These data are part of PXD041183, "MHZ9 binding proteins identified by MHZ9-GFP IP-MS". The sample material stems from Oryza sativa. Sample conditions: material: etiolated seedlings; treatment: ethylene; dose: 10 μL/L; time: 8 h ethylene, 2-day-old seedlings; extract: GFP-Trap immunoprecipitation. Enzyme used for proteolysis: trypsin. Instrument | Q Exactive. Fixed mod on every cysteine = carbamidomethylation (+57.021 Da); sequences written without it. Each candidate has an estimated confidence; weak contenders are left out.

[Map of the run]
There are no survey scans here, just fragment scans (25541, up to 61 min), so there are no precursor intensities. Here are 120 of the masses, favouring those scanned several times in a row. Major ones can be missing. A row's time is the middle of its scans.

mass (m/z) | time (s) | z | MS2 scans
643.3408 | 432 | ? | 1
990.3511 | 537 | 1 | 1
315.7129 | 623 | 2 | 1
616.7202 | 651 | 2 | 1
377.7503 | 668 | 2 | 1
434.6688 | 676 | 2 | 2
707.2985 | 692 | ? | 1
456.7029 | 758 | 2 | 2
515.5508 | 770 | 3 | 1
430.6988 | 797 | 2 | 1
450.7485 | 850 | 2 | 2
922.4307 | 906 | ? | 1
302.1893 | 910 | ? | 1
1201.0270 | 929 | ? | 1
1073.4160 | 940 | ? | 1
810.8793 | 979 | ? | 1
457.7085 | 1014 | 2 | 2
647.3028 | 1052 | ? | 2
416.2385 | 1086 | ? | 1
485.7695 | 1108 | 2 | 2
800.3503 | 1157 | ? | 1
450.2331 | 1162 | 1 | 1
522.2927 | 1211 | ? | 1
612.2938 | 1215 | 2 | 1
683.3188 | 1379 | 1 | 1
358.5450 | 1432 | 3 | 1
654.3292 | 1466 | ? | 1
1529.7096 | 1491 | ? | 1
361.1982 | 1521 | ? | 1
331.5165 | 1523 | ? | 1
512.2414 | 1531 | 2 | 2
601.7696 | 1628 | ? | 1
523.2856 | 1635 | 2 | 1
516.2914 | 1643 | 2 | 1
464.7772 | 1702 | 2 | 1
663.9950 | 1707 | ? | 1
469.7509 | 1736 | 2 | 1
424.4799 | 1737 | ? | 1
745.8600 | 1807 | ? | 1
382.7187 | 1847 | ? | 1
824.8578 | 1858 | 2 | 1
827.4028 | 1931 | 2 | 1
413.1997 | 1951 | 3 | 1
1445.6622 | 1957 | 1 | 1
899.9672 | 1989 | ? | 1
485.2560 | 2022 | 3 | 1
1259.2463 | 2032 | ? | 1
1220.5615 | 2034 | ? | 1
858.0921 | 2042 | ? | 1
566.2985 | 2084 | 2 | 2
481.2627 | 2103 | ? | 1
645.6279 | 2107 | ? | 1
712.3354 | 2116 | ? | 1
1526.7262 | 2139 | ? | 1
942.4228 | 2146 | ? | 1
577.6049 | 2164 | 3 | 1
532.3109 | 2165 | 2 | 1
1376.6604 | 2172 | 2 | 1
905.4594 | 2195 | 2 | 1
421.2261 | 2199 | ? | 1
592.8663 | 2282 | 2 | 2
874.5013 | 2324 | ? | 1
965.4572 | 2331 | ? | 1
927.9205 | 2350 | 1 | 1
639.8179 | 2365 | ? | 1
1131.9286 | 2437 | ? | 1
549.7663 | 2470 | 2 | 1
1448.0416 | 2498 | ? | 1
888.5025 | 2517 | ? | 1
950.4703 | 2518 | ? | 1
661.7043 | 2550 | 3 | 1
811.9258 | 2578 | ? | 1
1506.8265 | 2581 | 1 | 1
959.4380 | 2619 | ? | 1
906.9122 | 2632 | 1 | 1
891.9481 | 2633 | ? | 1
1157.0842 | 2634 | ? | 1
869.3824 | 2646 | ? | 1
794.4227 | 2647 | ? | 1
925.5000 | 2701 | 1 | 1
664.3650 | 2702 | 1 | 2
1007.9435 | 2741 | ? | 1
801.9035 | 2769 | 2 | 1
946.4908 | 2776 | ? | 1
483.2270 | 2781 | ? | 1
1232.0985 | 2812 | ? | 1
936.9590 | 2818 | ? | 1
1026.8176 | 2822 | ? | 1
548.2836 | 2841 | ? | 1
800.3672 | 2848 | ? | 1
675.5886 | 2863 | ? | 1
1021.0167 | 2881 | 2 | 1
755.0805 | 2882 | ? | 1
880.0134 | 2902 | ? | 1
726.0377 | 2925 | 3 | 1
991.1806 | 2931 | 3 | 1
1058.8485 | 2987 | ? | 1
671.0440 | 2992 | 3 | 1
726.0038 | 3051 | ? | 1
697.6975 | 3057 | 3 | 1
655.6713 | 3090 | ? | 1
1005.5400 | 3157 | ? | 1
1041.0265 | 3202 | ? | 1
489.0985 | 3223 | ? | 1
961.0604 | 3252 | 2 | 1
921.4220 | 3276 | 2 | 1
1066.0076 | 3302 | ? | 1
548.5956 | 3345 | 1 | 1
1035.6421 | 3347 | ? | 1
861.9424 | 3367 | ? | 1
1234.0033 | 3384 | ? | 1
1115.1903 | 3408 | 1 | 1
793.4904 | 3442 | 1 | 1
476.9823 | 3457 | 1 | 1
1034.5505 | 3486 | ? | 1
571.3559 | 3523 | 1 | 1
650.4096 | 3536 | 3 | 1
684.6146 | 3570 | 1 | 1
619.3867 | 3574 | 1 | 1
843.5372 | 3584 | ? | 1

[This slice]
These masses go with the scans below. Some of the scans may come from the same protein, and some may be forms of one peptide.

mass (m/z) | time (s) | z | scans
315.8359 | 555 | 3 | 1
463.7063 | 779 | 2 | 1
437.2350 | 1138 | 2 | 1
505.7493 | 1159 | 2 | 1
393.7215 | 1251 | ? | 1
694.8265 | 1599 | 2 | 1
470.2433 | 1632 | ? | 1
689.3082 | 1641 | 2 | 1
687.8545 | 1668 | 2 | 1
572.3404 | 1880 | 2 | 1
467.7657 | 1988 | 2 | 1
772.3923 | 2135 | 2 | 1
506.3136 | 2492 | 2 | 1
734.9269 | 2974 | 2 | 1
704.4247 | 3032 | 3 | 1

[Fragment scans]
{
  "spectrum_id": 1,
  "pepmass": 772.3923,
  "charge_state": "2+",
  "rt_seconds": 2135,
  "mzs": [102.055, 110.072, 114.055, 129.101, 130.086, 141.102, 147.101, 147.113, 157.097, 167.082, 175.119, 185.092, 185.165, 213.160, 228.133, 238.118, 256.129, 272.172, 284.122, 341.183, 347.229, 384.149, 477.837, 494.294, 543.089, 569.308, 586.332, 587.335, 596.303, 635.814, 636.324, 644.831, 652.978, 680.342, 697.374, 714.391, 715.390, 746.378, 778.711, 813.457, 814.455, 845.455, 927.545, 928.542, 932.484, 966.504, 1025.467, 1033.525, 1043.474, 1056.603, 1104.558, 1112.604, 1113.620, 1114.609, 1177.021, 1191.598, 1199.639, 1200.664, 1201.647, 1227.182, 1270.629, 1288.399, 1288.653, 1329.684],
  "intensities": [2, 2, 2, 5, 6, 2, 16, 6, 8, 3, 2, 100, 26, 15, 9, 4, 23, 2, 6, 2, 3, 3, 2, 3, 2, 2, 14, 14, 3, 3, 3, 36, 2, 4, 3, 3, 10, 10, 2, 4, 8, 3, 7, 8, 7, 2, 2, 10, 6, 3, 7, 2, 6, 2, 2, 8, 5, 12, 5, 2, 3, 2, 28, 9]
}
Peak assignments:
- 110.072: immonium H
- 114.055: b1
- 129.101: y1-H2O
- 130.086: y1-NH3
- 147.113: y1
- 157.097: a2
- 167.082: b2-H2O
- 185.092: b2
- 228.133: a3
- 238.118: b3-H2O
- 256.129: b3
- 347.229: y3
- 494.294: y4
- 596.303: y11²⁺
- 636.324: y12-NH3²⁺
- 644.831: y12²⁺
- 680.342: y13²⁺
- 746.378: y6
- 845.455: y7
- 932.484: y8
- 1033.525: y9
- 1104.558: y10
- 1191.598: y11
- 1270.629: y12-H2O
- 1288.653: y12
Possible sequences:
* (ac)-AAAPSATSVHDFTVK | very high, 99%

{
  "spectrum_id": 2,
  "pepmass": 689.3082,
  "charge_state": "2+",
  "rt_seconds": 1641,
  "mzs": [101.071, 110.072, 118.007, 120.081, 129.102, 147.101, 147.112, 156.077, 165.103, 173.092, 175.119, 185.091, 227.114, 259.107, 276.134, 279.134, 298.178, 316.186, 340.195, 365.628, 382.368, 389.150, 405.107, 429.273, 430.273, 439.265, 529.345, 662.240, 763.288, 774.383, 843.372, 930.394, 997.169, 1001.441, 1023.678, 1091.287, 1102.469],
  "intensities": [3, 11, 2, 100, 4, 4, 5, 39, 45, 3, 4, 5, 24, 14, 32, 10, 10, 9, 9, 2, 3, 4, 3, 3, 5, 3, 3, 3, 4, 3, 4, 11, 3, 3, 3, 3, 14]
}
Peak assignments:
- 101.071: immonium Q
- 110.072: immonium H
- 120.081: immonium F
- 156.077: y1
- 173.092: TA internal
- 227.114: y2
- 259.107: b2-NH3
- 276.134: b2
- 340.195: y3
- 389.150: CEV internal
- 405.107: DCE internal
- 439.265: y4
- 843.372: y7
- 930.394: y8
- 1001.441: y9
- 1102.469: y10
Possible sequences:
* FQTASDCEVIAH | very high, 99%

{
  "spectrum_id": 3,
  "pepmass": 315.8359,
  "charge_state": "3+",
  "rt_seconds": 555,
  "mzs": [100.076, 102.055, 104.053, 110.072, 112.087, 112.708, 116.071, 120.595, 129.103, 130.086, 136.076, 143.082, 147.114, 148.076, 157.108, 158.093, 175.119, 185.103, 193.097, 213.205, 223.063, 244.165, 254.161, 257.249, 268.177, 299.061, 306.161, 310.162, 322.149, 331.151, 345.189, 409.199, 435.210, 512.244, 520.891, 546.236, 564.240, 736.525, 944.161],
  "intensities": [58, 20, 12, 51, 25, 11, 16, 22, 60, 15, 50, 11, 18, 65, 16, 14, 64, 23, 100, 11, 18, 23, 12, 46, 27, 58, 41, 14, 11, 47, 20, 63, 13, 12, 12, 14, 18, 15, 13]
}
Peak assignments:
- 102.055: immonium E
- 104.053: immonium M
- 112.087: immonium R-NH3
- 157.108: y1-H2O
- 158.093: y1-NH3
- 175.119: y1
- 268.177: b2-NH3
- 306.161: y2
- 310.162: prec-NH3³⁺
- 322.149: y5-H2O²⁺
- 331.151: y5²⁺
- 409.199: y6²⁺
- 435.210: y3
- 512.244: RPEE internal
- 546.236: y4-H2O
- 564.240: y4
Possible sequences:
* KRPEEMR | very high, 99%

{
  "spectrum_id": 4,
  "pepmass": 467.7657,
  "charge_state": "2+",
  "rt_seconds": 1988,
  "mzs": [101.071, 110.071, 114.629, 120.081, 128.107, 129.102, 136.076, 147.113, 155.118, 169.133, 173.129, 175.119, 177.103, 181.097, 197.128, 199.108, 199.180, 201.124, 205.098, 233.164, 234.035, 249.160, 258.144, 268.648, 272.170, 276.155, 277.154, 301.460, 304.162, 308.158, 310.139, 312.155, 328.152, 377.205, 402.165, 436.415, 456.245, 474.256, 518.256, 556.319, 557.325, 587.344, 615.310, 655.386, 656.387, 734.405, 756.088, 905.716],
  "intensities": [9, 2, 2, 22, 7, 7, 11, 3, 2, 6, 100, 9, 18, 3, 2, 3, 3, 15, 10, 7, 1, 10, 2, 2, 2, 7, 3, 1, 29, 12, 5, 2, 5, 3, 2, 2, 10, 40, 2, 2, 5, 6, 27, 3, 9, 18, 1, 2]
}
Peak assignments:
- 120.081: immonium F
- 129.102: y1-H2O
- 147.113: y1
- 173.129: a2
- 181.097: PT-H2O internal
- 199.108: PT internal
- 201.124: b2
- 258.144: y2-H2O
- 276.155: y2
- 310.139: PTE-H2O internal
- 328.152: PTE internal
- 377.205: y3
- 456.245: y4-H2O
- 474.256: y4
- 587.344: y5
- 734.405: y6
Possible sequences:
* TVFLPTEK | very high, 99%

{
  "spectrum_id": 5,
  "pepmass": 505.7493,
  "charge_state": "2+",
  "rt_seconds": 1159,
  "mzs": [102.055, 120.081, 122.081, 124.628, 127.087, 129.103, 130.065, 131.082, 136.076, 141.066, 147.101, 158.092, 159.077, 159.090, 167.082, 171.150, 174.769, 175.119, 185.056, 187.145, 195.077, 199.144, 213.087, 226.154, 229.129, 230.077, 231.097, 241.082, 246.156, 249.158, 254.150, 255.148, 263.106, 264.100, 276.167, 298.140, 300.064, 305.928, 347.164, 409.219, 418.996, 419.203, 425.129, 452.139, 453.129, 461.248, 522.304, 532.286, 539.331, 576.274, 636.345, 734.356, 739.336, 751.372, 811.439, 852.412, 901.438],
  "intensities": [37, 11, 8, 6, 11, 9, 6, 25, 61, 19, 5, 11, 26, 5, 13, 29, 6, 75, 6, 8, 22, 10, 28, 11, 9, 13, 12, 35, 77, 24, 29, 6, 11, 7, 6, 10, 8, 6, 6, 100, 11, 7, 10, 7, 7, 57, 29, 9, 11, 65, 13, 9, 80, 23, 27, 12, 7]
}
Peak assignments:
- 131.082: a2
- 136.076: immonium Y
- 141.066: b2-H2O
- 158.092: y1-NH3
- 159.077: b2
- 175.119: y1
- 254.150: b3-H2O
- 276.167: y2
- 461.248: y4
- 576.274: y5
- 739.336: y6
Possible sequences:
* GTLYDGQTR | very high, 99%

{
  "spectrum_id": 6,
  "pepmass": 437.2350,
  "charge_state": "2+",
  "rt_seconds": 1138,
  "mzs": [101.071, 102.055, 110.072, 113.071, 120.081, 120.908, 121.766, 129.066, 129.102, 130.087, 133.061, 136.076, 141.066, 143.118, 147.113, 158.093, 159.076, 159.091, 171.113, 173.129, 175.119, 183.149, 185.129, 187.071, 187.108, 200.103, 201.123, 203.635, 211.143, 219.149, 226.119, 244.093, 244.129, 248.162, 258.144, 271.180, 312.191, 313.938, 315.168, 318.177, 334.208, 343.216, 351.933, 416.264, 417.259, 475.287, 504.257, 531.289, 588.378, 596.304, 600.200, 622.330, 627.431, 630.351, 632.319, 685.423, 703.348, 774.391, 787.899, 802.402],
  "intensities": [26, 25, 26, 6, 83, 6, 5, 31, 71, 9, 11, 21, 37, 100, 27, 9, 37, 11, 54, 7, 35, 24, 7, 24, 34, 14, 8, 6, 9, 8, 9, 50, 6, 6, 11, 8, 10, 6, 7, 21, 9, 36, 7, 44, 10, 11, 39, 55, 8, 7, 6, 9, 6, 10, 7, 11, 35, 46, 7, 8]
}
Peak assignments:
- 101.071: immonium Q
- 129.102: y1-H2O
- 130.087: y1-NH3
- 143.118: a2
- 147.113: y1
- 159.091: immonium W
- 171.113: b2
- 244.129: y2-NH3
- 318.177: y3
- 504.257: y4
- 632.319: y5
- 703.348: y6
- 774.391: y7
Possible sequences:
* VAAQWGNK | high, 90%

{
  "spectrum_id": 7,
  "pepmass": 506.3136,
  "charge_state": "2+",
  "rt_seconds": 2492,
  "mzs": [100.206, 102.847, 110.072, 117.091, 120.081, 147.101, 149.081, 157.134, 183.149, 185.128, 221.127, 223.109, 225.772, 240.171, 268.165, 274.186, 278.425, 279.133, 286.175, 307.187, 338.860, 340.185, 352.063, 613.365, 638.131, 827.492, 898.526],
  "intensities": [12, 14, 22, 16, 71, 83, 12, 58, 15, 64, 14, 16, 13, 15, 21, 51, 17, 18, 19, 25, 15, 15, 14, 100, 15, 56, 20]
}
Peak assignments:
- 157.134: a2
- 185.128: b2
- 268.165: b3-H2O
- 274.186: y2
- 286.175: b3
- 307.187: y5²⁺
- 340.185: PLE internal
- 613.365: y5
- 827.492: y7
- 898.526: y8
Possible sequences:
* IATLPLEVR | very high, 99%

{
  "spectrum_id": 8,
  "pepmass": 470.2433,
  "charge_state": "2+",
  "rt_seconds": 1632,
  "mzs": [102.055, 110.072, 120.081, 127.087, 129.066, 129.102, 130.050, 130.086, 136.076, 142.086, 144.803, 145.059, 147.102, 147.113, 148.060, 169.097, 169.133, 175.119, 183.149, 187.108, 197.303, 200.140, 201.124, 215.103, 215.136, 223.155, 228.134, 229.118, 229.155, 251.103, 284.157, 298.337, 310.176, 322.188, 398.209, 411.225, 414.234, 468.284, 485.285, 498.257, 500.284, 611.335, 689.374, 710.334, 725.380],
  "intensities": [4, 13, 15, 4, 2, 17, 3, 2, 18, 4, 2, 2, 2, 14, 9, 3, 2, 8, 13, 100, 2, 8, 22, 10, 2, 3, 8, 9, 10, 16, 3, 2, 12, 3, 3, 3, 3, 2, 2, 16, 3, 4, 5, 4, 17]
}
Peak assignments:
- 129.102: y1-H2O
- 130.086: y1-NH3
- 136.076: immonium Y
- 147.113: y1
- 187.108: a2
- 200.140: NL-CO internal
- 201.124: LS internal
- 215.103: b2
- 228.134: NL internal
- 310.176: y2
- 411.225: y3
- 414.234: VNLS internal
- 498.257: y4
- 611.335: y5
- 725.380: y6
Possible sequences:
* DVNLSTYK | very high, 99%

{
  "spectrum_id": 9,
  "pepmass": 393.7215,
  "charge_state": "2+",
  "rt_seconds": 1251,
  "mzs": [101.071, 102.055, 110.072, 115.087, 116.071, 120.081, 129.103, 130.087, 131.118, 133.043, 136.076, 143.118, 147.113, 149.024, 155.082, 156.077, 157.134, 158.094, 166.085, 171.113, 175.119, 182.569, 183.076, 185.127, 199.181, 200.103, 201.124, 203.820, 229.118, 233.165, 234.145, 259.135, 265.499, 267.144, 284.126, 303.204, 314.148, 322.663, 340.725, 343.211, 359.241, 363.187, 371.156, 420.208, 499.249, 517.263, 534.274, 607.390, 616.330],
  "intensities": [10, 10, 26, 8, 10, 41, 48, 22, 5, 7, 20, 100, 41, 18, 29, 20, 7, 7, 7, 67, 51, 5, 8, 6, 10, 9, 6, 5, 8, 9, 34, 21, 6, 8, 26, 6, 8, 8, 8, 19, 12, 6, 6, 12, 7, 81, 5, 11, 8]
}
Peak assignments:
- 102.055: immonium E
- 129.103: y1-H2O
- 130.087: y1-NH3
- 143.118: a2
- 147.113: y1
- 155.082: PG internal
- 171.113: b2
- 234.145: y2
- 259.135: y5²⁺
- 284.126: PGE internal
- 363.187: y3
- 371.156: PGES internal
- 420.208: y4
- 499.249: y5-H2O
- 517.263: y5
- 616.330: y6
Possible sequences:
* GLVPGESK | very high, 99%

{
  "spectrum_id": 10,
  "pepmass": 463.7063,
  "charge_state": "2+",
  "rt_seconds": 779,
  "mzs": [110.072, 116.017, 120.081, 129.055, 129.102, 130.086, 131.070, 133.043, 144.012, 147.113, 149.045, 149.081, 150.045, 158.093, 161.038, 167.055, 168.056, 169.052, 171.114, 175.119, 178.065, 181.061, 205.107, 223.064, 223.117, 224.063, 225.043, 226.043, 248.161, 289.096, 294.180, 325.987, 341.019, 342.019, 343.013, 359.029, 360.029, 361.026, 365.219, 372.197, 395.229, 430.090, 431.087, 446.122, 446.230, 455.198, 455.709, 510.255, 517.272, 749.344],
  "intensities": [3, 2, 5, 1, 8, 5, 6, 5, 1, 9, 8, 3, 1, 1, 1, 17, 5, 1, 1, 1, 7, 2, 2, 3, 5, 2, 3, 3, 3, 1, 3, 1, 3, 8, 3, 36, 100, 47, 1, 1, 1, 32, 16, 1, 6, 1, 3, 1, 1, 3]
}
Peak assignments:
- 120.081: immonium F
- 129.102: y1-H2O
- 130.086: y1-NH3
- 133.043: a1
- 147.113: y1
- 248.161: y2
- 289.096: b2
- 395.229: y3
- 510.255: y4
- 749.344: y6-NH3
Possible sequences:
* CQQDFTK | high, 90%

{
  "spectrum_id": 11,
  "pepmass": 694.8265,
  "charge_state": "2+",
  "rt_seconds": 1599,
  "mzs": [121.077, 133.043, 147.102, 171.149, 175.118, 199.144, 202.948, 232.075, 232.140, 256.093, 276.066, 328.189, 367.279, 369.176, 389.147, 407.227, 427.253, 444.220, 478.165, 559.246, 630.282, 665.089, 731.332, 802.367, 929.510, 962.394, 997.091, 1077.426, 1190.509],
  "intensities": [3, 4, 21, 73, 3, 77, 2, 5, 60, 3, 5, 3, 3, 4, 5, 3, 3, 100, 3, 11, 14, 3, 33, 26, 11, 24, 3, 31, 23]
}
Peak assignments:
- 133.043: immonium C(cam)
- 171.149: a2
- 175.118: y1
- 199.144: b2
- 232.075: CA internal
- 232.140: y2
- 276.066: DC internal
- 328.189: VLD internal
- 389.147: LDC internal
- 427.253: b4
- 444.220: y4
- 559.246: y5
- 630.282: y6
- 731.332: y7
- 802.367: y8
- 962.394: y9
- 1077.426: y10
- 1190.509: y11
Possible sequences:
* VVLDCATADPDGR | very high, 99%

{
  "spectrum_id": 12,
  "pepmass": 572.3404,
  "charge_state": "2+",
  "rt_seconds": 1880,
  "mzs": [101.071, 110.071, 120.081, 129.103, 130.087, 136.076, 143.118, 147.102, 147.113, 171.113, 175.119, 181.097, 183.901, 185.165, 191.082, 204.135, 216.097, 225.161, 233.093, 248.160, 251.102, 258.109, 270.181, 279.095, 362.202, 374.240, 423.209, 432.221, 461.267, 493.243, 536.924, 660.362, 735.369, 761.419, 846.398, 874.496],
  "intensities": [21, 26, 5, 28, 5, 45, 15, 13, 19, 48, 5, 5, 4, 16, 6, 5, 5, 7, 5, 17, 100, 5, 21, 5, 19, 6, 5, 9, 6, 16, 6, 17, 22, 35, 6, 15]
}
Peak assignments:
- 129.103: y1-H2O
- 130.087: y1-NH3
- 143.118: a2
- 147.113: y1
- 171.113: b2
- 204.135: y2
- 216.097: ASG internal
- 270.181: b3
- 374.240: y4
- 461.267: y5
- 660.362: y8
- 761.419: y9
- 874.496: y10
Possible sequences:
* VAVITGAASGIGK | very high, 99%

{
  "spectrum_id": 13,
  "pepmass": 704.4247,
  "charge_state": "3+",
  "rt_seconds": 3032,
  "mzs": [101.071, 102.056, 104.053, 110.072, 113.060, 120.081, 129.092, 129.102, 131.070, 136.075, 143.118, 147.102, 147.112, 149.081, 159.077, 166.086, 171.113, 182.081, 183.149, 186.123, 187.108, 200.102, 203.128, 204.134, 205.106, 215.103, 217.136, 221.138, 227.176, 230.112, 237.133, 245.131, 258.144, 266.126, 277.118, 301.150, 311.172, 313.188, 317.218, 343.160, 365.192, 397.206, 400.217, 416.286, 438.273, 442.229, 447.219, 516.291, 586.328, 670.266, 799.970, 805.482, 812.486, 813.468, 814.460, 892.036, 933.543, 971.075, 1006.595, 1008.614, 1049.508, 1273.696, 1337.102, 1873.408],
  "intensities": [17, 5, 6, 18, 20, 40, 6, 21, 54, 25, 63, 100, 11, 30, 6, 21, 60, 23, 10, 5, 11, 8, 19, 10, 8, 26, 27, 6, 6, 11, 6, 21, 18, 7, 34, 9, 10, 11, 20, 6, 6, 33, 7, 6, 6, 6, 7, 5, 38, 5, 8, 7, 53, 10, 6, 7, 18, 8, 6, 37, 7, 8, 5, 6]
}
Peak assignments:
- 101.071: immonium Q
- 110.072: immonium H
- 129.102: y1-H2O
- 143.118: a2
- 147.112: y1
- 171.113: b2
- 186.123: y2-H2O
- 187.108: y2-NH3
- 204.134: y2
- 230.112: ASA internal
- 258.144: b3
- 301.150: ASAA internal
- 311.172: b4-H2O
- 317.218: y3
- 365.192: VHQ internal
- 397.206: PLAD internal
- 400.217: b5
- 416.286: y4
- 812.486: y8
- 892.036: y17²⁺
- 971.075: y19²⁺
- 1006.595: y20²⁺
- 1008.614: y10
Possible sequences:
* VASAALLLVHQPVPLADVLGK | very high, 99%

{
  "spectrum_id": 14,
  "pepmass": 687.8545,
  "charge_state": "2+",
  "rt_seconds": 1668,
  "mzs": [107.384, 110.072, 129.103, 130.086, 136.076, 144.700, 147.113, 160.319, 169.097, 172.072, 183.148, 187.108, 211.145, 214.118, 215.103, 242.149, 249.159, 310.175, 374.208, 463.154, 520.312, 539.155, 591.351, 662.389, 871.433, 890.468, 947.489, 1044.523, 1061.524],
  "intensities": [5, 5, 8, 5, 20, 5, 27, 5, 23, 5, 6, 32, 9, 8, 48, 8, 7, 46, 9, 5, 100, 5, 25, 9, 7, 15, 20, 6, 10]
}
Peak assignments:
- 129.103: y1-H2O
- 130.086: y1-NH3
- 136.076: immonium Y
- 147.113: y1
- 169.097: AP internal
- 172.072: NG internal
- 183.148: PL-CO internal
- 187.108: a2
- 211.145: PL internal
- 214.118: VN internal
- 215.103: b2
- 310.175: y2
- 374.208: PLY internal
- 520.312: y4
- 591.351: y5
- 662.389: y6
- 890.468: y8
- 947.489: y9
- 1044.523: y10-NH3
- 1061.524: y10
Possible sequences:
* VDVNGNNAAPLYK | very high, 99%

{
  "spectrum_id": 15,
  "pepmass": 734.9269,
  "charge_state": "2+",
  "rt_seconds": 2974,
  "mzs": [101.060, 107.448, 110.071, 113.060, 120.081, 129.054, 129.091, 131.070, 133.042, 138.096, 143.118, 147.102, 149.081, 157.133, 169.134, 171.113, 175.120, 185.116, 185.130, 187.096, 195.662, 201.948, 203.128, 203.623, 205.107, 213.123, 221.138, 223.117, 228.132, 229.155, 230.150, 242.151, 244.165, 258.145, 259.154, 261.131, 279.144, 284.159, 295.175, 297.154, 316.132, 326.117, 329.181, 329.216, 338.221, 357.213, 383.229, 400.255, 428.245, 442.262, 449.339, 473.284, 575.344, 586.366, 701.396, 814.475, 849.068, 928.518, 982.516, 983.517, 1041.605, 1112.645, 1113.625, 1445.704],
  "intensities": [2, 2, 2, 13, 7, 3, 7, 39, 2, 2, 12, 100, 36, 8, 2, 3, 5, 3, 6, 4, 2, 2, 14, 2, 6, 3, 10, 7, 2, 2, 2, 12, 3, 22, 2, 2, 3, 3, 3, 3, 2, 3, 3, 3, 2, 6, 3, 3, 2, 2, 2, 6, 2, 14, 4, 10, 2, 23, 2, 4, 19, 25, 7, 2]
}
Peak assignments:
- 175.120: y1
- 230.150: a3
- 258.145: b3
- 329.216: a4
- 357.213: b4
- 400.255: a5
- 428.245: b5
- 473.284: y4
- 586.366: y5
- 701.396: y6
- 814.475: y7
- 928.518: y8
- 1041.605: y9
- 1112.645: y10
Possible sequences:
* SGLVALNLDLAQVR | very high, 99%

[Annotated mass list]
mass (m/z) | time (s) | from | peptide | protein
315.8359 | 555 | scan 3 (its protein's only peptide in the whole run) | KRPEEMR | RHOMBOID-like protein (B9G8W4) (rests on one peptide)
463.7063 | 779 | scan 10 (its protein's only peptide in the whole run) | CQQDFTK | Lipid transfer protein-like (A3BV70) (rests on one peptide)
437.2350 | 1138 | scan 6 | VAAQWGNK | Os06g0265000
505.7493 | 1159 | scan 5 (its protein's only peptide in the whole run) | GTLYDGQTR | Os08g0109200 protein (A0A0P0XBM6) (rests on one peptide)
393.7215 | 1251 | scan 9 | GLVPGESK | Translin family protein, expressed (A0A8J8Y745)
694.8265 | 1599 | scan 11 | VVLDCATADPDGR | ACLA-3 (or a close relative)
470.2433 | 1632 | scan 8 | DVNLSTYK | Glutathione peroxidase (Q7XU04)
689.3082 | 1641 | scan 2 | FQTASDCEVIAH | Os06g0265000
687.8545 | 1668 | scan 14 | VDVNGNNAAPLYK | Glutathione peroxidase (Q7XU04)
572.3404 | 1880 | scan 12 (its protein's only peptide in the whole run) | VAVITGAASGIGK | Oxidoreductase, short chain dehydrogenase/reductase family protein, expressed (Q2QUJ9) (rests on one peptide)
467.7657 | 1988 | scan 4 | TVFLPTEK | ACLA-3
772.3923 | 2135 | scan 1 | (ac)-AAAPSATSVHDFTVK | Glutathione peroxidase (Q7XU04)
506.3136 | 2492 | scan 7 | IATLPLEVR | ACLA-3
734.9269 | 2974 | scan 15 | SGLVALNLDLAQVR | ACLA-3
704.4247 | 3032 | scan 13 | VASAALLLVHQPVPLADVLGK | Translin family protein, expressed (A0A8J8Y745)

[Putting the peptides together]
- Scans 1, 8 and 14: 3 peptides of Glutathione peroxidase (OSJNBb0012E24.9, Q7XU04). These scans cover residues 2-16, 25-32 and 106-118 of its 171 residues.
- Scans 2 and 6: 2 peptides of Asparagine synthetase [glutamine-hydrolyzing] 2 (Os06g0265000, Q43011). These scans cover residues 93-104 and 254-261 of its 591 residues.
- Scans 4, 7, 11 and 15: 4 peptides of ATP-citrate synthase alpha chain protein 3 (ACLA-3, Q2QNG7). These scans cover residues 69-82, 149-156, 167-175 and 319-331 of its 423 residues. 1 of the peptides could also come from a close relative.
- Scans 9 and 13: 2 peptides of Translin family protein, expressed (OsJ_31682, A0A8J8Y745). These scans cover residues 111-131 and 286-293 of its 297 residues.